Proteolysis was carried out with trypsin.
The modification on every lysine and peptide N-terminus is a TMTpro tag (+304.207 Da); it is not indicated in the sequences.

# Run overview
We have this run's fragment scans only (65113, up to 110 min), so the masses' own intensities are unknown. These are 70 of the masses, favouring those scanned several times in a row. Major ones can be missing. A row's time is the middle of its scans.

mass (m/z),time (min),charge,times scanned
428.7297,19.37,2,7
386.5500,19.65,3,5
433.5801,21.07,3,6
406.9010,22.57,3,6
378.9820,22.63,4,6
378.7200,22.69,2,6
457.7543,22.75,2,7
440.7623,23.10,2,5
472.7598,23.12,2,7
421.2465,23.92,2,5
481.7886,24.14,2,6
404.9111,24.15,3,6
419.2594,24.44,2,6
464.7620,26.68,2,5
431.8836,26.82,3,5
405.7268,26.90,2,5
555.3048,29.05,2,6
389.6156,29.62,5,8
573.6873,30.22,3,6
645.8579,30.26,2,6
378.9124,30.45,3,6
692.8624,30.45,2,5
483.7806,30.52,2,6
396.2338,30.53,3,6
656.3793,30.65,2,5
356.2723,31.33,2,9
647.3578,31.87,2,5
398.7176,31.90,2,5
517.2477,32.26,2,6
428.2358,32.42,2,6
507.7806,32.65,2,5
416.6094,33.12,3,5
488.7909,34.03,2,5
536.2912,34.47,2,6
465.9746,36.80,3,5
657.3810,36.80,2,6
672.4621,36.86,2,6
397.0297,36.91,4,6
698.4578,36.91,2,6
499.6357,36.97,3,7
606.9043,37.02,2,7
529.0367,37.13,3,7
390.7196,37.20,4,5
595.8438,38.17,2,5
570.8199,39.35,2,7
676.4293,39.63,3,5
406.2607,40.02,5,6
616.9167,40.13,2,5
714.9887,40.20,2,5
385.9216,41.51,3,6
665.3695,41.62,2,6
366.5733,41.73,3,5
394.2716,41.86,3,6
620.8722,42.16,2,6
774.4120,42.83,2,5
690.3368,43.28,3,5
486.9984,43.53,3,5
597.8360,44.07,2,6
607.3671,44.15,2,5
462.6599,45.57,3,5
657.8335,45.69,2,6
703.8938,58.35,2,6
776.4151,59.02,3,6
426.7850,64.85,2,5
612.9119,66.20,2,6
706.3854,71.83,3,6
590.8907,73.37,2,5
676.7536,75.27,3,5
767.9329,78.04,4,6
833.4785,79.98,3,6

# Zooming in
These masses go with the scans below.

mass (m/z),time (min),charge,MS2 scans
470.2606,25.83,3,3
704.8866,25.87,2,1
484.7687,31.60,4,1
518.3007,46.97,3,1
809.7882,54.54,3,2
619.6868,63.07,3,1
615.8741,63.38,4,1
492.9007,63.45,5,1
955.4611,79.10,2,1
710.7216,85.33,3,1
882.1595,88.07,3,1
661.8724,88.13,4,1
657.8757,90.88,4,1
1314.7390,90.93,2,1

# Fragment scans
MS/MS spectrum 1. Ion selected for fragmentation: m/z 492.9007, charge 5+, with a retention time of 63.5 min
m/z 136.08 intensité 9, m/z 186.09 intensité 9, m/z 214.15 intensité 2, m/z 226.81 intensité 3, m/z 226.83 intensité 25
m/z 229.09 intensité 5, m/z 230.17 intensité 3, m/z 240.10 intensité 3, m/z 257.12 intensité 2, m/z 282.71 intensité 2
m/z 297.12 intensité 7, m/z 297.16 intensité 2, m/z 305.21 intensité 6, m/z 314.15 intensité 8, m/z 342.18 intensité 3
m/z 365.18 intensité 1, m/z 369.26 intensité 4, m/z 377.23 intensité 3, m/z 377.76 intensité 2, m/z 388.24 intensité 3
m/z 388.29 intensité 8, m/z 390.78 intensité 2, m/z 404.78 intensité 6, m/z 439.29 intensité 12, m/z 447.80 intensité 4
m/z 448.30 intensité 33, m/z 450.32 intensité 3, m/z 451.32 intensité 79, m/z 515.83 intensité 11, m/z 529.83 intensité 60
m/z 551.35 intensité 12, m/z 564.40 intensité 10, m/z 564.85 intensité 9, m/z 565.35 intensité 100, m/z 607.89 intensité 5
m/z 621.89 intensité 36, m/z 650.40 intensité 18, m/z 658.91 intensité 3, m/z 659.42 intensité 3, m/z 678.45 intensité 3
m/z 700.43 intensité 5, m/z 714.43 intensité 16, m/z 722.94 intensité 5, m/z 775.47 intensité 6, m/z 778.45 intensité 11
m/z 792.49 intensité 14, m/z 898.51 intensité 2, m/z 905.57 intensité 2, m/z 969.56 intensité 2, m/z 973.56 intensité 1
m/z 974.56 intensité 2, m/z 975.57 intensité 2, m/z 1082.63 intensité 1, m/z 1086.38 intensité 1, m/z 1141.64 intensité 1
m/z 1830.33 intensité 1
Peaks accounted for:
136.08 imm(Y)
186.09 internal-GQ
229.09 internal-GGN
257.12 internal-QQ
282.71 y(2)^2
305.21 cleaved tag
314.15 internal-GQQ
342.18 internal-IGGN
369.26 b(1)^2
388.24 y(5)-NH3^2
404.78 b(2)^2
439.29 b(3)-H2O^2
448.30 b(3)^2
451.32 y(1)
529.83 b(4)^2
564.40 y(2)
565.35 b(5)^2
621.89 b(6)^2
650.40 b(7)^2
678.45 y(3)
714.43 b(8)^2
775.47 y(5)-NH3
778.45 b(9)^2
792.49 y(5)
905.57 y(6)
Top candidate: KASYAIGQQIGGNLK 99%

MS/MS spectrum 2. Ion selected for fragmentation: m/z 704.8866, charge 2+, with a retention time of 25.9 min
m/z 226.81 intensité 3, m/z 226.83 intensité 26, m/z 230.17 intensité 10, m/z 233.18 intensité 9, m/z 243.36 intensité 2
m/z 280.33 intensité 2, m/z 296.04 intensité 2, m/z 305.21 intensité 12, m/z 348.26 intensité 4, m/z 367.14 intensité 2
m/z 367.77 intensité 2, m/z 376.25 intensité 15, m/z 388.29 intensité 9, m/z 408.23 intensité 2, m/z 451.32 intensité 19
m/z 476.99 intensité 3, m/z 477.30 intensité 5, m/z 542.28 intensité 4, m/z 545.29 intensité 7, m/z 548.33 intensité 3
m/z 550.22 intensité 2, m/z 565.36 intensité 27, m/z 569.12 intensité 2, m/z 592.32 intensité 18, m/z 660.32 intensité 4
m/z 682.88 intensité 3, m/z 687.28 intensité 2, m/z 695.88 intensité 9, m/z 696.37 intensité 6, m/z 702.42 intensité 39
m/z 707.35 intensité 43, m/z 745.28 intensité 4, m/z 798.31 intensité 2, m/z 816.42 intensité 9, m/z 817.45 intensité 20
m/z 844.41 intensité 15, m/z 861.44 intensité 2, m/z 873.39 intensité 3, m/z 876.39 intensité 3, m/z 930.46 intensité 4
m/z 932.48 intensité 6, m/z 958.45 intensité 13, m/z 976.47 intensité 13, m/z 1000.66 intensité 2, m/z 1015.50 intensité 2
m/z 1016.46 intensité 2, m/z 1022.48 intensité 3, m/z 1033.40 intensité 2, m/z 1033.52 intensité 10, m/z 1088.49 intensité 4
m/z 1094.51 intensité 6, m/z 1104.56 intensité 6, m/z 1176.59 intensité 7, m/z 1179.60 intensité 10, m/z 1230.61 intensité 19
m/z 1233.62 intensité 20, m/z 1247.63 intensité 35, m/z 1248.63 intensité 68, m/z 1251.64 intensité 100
Peaks accounted for:
305.21 cleaved tag
348.26 a(1)
367.14 internal-DHN
376.25 b(1)
451.32 y(1)
477.30 b(2)
548.33 y(2)-NH3
565.36 y(2)
592.32 b(3)
695.88 prec-H2O^2
696.37 prec-NH3^2
702.42 y(3)
707.35 b(4)
816.42 a(5)
817.45 y(4)
844.41 b(5)
930.46 a(6)
932.48 y(5)
958.45 b(6)
1033.52 y(6)
Top candidate: ATDDHNK 99%

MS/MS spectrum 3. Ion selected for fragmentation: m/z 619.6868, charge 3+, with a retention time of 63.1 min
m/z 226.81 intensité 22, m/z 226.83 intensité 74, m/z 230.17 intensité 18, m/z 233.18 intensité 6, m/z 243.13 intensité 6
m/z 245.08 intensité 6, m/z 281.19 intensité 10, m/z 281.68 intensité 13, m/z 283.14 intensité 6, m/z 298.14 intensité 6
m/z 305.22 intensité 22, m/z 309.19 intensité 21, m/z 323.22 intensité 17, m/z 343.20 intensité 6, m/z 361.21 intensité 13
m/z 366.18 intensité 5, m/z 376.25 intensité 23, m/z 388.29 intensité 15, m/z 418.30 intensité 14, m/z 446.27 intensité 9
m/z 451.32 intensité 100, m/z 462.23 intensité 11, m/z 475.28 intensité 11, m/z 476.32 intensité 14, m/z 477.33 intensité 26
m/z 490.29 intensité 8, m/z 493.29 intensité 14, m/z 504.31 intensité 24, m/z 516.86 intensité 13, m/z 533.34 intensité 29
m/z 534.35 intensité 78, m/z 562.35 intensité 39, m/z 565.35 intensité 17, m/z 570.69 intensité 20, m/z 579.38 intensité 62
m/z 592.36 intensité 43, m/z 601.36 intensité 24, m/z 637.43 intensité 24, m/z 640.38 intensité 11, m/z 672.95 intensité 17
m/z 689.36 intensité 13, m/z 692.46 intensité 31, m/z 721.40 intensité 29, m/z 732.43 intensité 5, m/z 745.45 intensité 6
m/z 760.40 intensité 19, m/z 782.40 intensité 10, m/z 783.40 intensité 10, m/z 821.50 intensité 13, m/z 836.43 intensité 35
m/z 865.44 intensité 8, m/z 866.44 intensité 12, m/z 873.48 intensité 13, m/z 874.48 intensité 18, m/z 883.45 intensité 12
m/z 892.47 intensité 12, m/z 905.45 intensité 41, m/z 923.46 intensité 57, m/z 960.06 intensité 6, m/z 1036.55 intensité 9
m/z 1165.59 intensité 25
Peaks accounted for:
243.13 internal-LE
245.08 internal-ED
281.68 y(2)-NH3^2
305.22 cleaved tag
451.32 y(1)
475.28 b(2)-H2O
493.29 b(2)
562.35 y(2)-NH3
579.38 y(2)
592.36 b(3)
692.46 y(3)
721.40 b(4)
821.50 y(4)
836.43 b(5)
905.45 b(6)-H2O
923.46 b(6)
1036.55 b(7)
1165.59 b(8)
Top candidate: TSVEDSLEIQK 99%

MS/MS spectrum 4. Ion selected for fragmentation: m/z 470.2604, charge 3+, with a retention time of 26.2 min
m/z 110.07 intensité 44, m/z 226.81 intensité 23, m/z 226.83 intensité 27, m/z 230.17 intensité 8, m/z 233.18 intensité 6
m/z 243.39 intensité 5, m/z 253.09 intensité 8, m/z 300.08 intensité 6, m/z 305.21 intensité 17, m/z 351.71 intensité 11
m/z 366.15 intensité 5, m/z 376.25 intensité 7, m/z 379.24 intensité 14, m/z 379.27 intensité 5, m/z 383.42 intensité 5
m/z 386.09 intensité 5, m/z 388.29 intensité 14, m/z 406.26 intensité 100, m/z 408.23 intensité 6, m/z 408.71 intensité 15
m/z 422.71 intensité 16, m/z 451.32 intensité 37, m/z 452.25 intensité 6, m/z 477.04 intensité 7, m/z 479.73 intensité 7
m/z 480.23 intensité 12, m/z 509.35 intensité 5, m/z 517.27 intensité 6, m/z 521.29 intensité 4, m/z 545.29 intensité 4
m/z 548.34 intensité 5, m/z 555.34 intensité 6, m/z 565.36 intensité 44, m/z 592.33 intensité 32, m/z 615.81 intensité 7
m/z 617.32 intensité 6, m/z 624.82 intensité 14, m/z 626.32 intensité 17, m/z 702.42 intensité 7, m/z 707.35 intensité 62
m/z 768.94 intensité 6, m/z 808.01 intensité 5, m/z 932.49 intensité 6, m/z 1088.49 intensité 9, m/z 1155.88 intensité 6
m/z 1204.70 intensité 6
Same neutral mass as scan 2, in a different charge state and at about the same time. The peaks in common include scan 2's b(1), b(3), b(4), y(1), y(2) and y(3).
Peaks accounted for:
110.07 imm(H)
253.09 internal-DH
305.21 cleaved tag
351.71 y(3)^2
376.25 b(1)
422.71 b(5)^2
451.32 y(1)
479.73 b(6)^2
517.27 y(6)^2
548.34 y(2)-NH3
565.36 y(2)
592.33 b(3)
702.42 y(3)
707.35 b(4)
Top candidate: ATDDHNK 99%

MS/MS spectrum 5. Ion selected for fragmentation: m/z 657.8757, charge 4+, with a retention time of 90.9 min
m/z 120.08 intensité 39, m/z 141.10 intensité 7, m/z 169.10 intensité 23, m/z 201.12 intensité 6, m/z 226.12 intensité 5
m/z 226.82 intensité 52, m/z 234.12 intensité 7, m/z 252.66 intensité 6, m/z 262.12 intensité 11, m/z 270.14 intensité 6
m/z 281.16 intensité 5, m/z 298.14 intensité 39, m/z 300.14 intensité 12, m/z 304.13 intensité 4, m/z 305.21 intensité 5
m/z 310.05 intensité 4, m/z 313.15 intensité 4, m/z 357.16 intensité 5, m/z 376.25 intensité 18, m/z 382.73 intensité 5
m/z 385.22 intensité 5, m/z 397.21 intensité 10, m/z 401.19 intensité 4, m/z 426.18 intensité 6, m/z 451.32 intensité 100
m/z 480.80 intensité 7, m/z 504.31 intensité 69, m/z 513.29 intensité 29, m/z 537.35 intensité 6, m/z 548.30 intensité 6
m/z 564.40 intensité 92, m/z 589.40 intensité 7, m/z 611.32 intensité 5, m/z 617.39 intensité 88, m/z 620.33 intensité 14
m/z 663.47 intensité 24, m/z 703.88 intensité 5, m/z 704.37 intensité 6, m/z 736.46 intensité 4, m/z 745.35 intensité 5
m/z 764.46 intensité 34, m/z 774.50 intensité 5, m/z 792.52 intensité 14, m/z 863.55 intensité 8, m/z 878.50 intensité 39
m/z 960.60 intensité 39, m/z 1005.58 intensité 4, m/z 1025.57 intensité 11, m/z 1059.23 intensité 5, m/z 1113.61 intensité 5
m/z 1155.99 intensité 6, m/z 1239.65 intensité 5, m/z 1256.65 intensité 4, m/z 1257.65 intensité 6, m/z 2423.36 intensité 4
Peaks accounted for:
120.08 imm(F)
141.10 internal-PA-CO
169.10 internal-PA
226.12 internal-GPA
234.12 internal-FN-CO
262.12 internal-FN
298.14 internal-PAE
300.14 internal-PAM
305.21 cleaved tag
313.15 internal-SGPA
357.16 internal-GPAM
376.25 b(1)
397.21 internal-PAEV
451.32 y(1)
480.80 y(6)^2
504.31 b(2)
537.35 y(7)^2
564.40 y(2)
589.40 a(3)
617.39 b(3)
663.47 y(3)
736.46 a(4)
764.46 b(4)
774.50 y(4)-H2O
792.52 y(4)
863.55 y(5)
878.50 b(5)
960.60 y(6)
1025.57 b(6)
1256.65 b(9)
Top candidate: AQIFNFSSGPAMLPAEVLK 99%

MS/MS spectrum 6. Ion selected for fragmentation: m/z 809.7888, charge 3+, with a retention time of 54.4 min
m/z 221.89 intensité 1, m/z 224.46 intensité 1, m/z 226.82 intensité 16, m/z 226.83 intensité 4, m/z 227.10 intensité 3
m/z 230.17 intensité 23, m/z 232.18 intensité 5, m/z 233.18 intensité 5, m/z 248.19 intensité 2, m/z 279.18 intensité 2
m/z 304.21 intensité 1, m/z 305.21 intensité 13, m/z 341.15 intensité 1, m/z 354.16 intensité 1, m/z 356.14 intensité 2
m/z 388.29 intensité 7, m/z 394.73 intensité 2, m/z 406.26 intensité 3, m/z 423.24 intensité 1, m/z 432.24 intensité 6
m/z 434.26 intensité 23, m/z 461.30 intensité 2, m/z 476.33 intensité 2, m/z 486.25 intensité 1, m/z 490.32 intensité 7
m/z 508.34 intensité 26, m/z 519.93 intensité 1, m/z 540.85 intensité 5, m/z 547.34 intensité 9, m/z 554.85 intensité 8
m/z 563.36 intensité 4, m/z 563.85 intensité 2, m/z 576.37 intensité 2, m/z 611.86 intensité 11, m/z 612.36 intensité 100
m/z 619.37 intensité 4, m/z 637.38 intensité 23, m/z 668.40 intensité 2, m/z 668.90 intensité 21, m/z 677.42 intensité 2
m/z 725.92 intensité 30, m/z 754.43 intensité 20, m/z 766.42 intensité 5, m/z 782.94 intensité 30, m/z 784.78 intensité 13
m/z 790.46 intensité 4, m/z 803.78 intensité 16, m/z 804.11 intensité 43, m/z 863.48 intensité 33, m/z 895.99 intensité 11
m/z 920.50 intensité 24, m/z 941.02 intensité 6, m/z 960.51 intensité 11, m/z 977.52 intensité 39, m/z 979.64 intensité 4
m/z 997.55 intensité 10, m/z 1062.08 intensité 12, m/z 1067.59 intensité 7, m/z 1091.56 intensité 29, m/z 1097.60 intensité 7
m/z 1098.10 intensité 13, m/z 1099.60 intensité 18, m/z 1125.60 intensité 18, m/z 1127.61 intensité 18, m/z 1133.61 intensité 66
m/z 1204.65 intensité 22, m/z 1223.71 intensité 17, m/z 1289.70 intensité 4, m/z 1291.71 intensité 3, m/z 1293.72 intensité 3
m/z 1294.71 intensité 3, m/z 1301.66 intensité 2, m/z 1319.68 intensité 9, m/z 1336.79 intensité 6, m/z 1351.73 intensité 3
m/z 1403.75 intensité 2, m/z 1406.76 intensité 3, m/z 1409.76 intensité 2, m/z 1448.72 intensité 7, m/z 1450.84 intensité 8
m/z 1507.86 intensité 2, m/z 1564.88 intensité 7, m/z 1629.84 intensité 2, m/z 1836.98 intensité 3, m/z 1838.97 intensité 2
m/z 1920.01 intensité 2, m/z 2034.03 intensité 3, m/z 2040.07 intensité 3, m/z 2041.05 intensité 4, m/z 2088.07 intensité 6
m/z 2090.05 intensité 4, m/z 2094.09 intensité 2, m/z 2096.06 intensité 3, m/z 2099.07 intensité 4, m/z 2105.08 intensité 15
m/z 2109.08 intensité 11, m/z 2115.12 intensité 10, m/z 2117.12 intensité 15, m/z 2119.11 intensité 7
Peaks accounted for:
227.10 internal-PE
305.21 cleaved tag
341.15 internal-GGPE
356.14 internal-PEE
406.26 a(1)
423.24 y(5)-H2O^2
432.24 y(5)^2
434.26 b(1)
490.32 b(3)^2
508.34 y(2)
547.34 b(2)
554.85 b(4)^2
612.36 b(5)^2
619.37 y(3)-H2O
637.38 y(3)
668.90 b(6)^2
725.92 b(7)^2
754.43 b(8)^2
766.42 y(4)
782.94 b(9)^2
790.46 internal-LKED
803.78 prec-H2O^3
804.11 prec-NH3^3
863.48 y(5)
895.99 b(11)^2
920.50 y(6)
941.02 y(12)^2
960.51 b(12)^2
977.52 y(7)
979.64 b(3)
997.55 y(13)^2
1091.56 y(8)
1204.65 y(9)
1223.71 b(5)
1301.66 y(10)-H2O
1319.68 y(10)
1336.79 b(6)
1448.72 y(11)
1450.84 b(7)
1507.86 b(8)
1564.88 b(9)
1920.01 b(12)
Top candidate: ELKEDINGGPEEKG 99%

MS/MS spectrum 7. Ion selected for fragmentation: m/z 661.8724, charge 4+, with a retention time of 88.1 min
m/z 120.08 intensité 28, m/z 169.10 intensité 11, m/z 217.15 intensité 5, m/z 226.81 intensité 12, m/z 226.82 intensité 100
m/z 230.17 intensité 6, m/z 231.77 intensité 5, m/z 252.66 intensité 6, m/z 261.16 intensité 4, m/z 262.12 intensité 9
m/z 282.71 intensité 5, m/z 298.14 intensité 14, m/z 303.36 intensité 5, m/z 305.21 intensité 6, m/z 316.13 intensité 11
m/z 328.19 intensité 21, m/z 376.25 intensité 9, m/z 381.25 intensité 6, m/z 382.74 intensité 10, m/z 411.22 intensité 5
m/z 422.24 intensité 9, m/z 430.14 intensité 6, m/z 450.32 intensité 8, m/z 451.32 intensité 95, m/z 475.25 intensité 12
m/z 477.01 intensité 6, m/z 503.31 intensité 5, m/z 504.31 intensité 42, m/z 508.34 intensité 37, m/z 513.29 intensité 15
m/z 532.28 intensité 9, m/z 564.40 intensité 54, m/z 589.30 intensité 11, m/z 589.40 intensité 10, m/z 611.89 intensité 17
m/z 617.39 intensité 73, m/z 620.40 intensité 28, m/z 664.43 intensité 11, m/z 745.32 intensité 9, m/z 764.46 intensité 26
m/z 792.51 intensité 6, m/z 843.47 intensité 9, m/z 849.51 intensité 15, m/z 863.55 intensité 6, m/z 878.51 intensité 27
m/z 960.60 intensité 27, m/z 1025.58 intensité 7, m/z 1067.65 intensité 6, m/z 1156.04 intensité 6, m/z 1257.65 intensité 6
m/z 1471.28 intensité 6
Against scan 5, the neutral mass is about 15.99 Da heavier. The peaks in common include that scan's b(4), b(5), b(6), y(1), y(2), y(4), y(5) and y(6).
Peaks accounted for:
120.08 imm(F)
169.10 internal-PA
261.16 internal-IF
262.12 internal-FN
282.71 y(2)^2
298.14 internal-PAE
305.21 cleaved tag
316.13 internal-PAM(+15.99)
376.25 b(1)
411.22 internal-LPAE
451.32 y(1)
504.31 b(2)
564.40 y(2)
589.40 a(3)
617.39 b(3)
764.46 b(4)
792.51 y(4)
863.55 y(5)
878.51 b(5)
960.60 y(6)
1025.58 b(6)
Top candidate: AQIFNFSSGPAM(+15.99)LPAEVLK 99%

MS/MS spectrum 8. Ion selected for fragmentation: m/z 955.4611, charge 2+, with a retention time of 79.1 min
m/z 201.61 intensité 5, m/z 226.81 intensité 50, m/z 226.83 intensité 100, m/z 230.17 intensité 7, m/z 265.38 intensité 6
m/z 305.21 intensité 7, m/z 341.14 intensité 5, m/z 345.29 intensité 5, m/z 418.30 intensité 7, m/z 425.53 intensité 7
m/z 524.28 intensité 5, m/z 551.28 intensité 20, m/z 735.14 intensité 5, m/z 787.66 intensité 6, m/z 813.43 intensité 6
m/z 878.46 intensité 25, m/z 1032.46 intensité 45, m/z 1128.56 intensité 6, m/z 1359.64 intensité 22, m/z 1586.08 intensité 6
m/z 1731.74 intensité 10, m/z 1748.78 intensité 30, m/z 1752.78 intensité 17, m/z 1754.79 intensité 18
Peaks accounted for:
305.21 cleaved tag
524.28 y(4)
551.28 b(2)
878.46 b(5)
1032.46 y(8)
1128.56 b(7)
1359.64 y(11)
Top candidate: MDLVDYSEETFTR 90%

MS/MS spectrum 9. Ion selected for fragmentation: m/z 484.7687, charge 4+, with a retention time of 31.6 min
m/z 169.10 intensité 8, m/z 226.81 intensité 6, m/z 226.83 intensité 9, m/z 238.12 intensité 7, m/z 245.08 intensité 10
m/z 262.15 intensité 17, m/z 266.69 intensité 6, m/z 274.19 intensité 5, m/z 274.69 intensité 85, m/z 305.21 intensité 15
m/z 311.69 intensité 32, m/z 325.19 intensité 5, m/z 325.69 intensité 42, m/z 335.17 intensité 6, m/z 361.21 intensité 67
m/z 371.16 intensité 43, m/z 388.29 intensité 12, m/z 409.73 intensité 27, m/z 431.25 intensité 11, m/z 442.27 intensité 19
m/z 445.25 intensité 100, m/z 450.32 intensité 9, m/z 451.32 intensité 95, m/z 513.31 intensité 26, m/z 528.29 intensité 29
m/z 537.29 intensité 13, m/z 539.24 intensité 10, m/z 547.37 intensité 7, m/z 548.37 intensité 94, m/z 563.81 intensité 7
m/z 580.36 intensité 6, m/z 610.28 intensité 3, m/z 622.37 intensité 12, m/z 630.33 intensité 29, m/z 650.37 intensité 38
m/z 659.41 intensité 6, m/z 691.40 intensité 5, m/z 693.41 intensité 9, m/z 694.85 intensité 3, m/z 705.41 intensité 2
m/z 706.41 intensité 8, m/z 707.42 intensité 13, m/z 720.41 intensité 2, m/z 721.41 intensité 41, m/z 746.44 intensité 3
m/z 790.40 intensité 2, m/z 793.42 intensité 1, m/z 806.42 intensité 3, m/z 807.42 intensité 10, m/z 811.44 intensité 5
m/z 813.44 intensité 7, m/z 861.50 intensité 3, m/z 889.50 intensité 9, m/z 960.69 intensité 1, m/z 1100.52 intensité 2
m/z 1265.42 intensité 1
Peaks accounted for:
169.10 internal-AP
245.08 internal-DE
274.69 y(2)^2
305.21 cleaved tag
325.69 b(3)^2
361.21 b(4)^2
371.16 internal-PSAD
409.73 b(5)^2
442.27 b(1)
445.25 b(6)^2
451.32 y(1)
513.31 b(2)
528.29 b(8)-H2O^2
537.29 b(8)^2
539.24 internal-PAPSAD
548.37 y(2)
563.81 b(9)-H2O^2
622.37 a(3)
630.33 b(10)^2
650.37 b(3)
659.41 y(3)-H2O
693.41 a(4)
694.85 b(11)^2
721.41 b(4)
861.50 a(6)
889.50 b(6)
Top candidate: HAHAPAPSADEPK 99%

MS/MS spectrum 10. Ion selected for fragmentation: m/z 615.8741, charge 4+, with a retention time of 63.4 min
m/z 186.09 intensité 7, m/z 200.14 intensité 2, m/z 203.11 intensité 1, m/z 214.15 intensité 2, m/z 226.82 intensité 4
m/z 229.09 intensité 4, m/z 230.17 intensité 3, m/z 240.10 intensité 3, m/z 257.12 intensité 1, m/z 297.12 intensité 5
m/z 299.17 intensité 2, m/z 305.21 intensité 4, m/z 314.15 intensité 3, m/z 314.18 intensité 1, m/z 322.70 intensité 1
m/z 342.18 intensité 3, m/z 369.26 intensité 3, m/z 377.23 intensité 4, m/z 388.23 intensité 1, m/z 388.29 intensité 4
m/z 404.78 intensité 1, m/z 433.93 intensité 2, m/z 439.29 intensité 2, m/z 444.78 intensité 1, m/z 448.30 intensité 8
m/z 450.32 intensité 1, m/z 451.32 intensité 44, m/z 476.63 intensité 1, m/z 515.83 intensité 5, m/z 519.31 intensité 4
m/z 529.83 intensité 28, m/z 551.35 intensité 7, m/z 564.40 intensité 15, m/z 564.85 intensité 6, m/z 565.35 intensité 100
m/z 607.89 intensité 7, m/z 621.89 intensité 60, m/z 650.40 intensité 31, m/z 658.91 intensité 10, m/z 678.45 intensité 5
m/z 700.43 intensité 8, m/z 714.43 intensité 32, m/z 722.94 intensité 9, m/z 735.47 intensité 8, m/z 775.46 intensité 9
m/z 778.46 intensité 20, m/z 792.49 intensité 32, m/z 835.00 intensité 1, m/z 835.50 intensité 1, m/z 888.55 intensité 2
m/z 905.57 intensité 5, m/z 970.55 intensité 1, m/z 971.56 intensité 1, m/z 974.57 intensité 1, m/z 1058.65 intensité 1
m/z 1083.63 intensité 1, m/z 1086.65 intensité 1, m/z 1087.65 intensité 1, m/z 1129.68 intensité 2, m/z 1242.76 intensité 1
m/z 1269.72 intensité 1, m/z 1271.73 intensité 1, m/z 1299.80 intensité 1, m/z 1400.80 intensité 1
The same neutral mass as scan 1, at another charge and at about the same time. Recurring here: scan 1's b(7)^2, b(8)^2, b(9)^2, y(1), y(2), y(3), y(5) and y(6).
Peaks accounted for:
186.09 internal-GQ
229.09 internal-GGN
257.12 internal-QQ
299.17 internal-IGQ
305.21 cleaved tag
314.15 internal-GQQ
342.18 internal-IGGN
369.26 b(1)^2
388.23 y(5)-NH3^2
404.78 b(2)^2
439.29 b(3)-H2O^2
444.78 y(6)-NH3^2
448.30 b(3)^2
451.32 y(1)
529.83 b(4)^2
564.40 y(2)
565.35 b(5)^2
621.89 b(6)^2
650.40 b(7)^2
678.45 y(3)
714.43 b(8)^2
735.47 y(4)
775.46 y(5)-NH3
778.46 b(9)^2
792.49 y(5)
835.00 b(10)^2
835.50 b(10)^2 13C
888.55 y(6)-NH3
905.57 y(6)
1058.65 b(4)
1129.68 b(5)
1242.76 b(6)
1299.80 b(7)
Top candidate: KASYAIGQQIGGNLK 99%

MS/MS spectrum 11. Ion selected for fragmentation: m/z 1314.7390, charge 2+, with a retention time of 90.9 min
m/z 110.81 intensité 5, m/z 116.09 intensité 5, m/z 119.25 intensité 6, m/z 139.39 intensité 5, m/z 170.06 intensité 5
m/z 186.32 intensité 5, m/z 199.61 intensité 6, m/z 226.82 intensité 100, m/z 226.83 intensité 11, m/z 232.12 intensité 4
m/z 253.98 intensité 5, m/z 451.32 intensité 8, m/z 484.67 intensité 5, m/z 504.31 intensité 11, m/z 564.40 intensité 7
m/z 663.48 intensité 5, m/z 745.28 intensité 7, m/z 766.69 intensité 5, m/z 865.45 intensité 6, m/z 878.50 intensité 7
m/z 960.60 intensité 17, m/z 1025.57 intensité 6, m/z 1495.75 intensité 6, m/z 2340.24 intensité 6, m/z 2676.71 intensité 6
The same neutral mass as scan 5, at another charge and at about the same time. Shared peaks include scan 5's b(2), b(5), b(6), y(1), y(2), y(3) and y(6).
Peaks accounted for:
451.32 y(1)
504.31 b(2)
564.40 y(2)
663.48 y(3)
878.50 b(5)
960.60 y(6)
1025.57 b(6)
Top candidate: AQIFNFSSGPAMLPAEVLK 90%

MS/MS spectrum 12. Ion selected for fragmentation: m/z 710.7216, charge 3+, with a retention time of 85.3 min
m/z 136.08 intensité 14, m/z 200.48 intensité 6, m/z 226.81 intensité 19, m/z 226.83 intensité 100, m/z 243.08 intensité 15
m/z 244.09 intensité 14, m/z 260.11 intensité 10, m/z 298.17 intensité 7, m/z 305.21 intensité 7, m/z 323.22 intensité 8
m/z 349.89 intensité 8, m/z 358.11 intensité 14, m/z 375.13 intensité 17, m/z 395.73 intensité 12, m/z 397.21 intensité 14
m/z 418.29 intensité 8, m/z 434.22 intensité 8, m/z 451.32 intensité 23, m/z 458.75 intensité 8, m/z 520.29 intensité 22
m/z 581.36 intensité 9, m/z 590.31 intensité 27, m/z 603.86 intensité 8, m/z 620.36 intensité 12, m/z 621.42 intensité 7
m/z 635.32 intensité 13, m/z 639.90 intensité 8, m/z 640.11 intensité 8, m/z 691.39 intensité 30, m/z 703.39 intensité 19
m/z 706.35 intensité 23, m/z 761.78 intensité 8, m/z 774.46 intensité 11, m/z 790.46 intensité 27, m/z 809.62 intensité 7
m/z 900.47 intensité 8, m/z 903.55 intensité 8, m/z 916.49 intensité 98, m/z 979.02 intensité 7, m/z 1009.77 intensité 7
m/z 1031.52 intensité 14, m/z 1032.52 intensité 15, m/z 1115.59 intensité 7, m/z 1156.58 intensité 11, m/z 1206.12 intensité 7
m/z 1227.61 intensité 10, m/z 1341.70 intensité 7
Peaks accounted for:
260.11 internal-AMG
305.21 cleaved tag
434.22 y(4)
590.31 y(6)
620.36 b(3)
691.39 b(4)
703.39 y(7)
790.46 b(5)
903.55 b(6)
1156.58 y(11)
1227.61 y(12)
Top candidate: SDLAVIAAMNHIGVAMGR 90%

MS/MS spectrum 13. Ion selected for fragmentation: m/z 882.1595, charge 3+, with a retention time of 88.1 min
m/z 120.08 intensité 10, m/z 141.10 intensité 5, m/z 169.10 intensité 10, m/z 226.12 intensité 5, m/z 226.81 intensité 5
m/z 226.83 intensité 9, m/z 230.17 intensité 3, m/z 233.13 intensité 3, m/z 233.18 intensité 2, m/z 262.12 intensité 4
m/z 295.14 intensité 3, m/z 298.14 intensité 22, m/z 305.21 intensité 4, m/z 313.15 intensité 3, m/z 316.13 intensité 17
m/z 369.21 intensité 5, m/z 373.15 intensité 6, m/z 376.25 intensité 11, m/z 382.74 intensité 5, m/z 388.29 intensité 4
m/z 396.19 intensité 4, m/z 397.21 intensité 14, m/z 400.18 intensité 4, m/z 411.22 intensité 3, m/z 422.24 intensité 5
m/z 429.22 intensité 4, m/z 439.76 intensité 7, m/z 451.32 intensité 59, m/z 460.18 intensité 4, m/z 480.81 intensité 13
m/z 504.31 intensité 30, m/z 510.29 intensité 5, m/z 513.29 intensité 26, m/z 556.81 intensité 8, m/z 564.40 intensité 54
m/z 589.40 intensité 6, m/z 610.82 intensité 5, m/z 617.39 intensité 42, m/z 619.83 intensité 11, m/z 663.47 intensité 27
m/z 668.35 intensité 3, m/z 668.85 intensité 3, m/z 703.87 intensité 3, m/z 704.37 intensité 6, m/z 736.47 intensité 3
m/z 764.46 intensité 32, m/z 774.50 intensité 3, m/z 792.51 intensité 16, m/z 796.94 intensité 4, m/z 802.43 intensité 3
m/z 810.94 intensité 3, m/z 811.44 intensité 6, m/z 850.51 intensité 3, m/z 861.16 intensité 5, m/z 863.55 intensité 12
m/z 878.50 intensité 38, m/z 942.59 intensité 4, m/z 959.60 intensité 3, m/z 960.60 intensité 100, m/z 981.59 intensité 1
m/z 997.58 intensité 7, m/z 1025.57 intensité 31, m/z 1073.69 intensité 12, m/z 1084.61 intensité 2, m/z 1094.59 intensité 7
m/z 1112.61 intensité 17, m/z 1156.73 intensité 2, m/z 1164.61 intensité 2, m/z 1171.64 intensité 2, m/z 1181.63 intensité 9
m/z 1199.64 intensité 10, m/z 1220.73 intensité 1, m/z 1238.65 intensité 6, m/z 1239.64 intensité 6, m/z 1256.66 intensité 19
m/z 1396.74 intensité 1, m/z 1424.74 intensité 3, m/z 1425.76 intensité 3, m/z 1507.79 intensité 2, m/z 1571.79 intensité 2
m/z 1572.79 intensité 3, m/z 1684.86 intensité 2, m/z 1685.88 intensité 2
The same neutral mass as scan 7, in a different charge state and at about the same time. Shared peaks include scan 7's b(4), b(5), b(6), y(1), y(2), y(4), y(5) and y(6).
Peaks accounted for:
120.08 imm(F)
141.10 internal-PA-CO
169.10 internal-PA
226.12 internal-GPA
262.12 internal-FN
298.14 internal-PAE
305.21 cleaved tag
313.15 internal-SGPA
316.13 internal-PAM(+15.99)
373.15 internal-GPAM(+15.99)
376.25 b(1)
397.21 internal-PAEV
411.22 internal-LPAE
429.22 internal-PAM(+15.99)L
451.32 y(1)
480.81 y(6)^2
504.31 b(2)
510.29 internal-PAEVL
564.40 y(2)
589.40 a(3)
617.39 b(3)
663.47 y(3)
736.47 a(4)
764.46 b(4)
774.50 y(4)-H2O
792.51 y(4)
850.51 a(5)
863.55 y(5)
878.50 b(5)
942.59 y(6)-H2O
960.60 y(6)
997.58 a(6)
1025.57 b(6)
1073.69 y(7)
1084.61 a(7)
1094.59 b(7)-H2O
1112.61 b(7)
1156.73 y(8)-CH4SO
1171.64 a(8)
1181.63 b(8)-H2O
1199.64 b(8)
1220.73 y(8)
1238.65 b(9)-H2O
1239.64 b(9)-NH3
1256.66 b(9)
1424.74 b(11)
1425.76 b(11) 13C
1507.79 b(12)-CH4SO
1571.79 b(12)
1572.79 b(12) 13C
1684.86 b(13)
1685.88 b(13) 13C
Top candidate: AQIFNFSSGPAM(+15.99)LPAEVLK 99%

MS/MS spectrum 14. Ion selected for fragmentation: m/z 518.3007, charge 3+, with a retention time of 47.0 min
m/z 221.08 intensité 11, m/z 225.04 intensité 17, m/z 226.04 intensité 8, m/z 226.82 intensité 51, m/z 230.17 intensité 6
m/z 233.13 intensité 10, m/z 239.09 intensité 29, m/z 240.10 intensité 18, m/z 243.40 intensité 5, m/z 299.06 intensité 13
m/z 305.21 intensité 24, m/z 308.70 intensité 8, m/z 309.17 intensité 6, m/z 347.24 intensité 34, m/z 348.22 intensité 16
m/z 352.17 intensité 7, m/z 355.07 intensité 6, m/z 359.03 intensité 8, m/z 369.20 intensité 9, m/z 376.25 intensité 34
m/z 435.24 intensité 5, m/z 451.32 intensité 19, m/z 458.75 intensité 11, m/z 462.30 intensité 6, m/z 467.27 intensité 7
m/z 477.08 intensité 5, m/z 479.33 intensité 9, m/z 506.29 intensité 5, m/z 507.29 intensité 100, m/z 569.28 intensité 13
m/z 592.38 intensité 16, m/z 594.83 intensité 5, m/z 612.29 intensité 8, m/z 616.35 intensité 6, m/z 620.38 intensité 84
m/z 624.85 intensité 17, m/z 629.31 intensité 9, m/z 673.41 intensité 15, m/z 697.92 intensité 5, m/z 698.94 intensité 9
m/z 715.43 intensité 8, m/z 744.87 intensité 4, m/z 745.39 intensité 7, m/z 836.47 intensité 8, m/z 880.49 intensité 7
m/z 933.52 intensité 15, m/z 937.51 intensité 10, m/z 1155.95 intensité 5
Peaks accounted for: none
Top candidate: not identified

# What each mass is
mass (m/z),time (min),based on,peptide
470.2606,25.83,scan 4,ATDDHNK
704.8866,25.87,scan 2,ATDDHNK
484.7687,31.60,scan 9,HAHAPAPSADEPK
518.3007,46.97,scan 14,no label
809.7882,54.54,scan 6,ELKEDINGGPEEKG
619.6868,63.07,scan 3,TSVEDSLEIQK
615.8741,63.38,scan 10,KASYAIGQQIGGNLK
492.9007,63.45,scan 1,KASYAIGQQIGGNLK
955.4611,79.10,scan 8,MDLVDYSEETFTR
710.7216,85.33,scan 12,SDLAVIAAMNHIGVAMGR
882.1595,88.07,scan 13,AQIFNFSSGPAM(+15.99)LPAEVLK
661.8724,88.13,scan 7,AQIFNFSSGPAM(+15.99)LPAEVLK
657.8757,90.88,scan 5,AQIFNFSSGPAMLPAEVLK
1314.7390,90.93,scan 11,AQIFNFSSGPAMLPAEVLK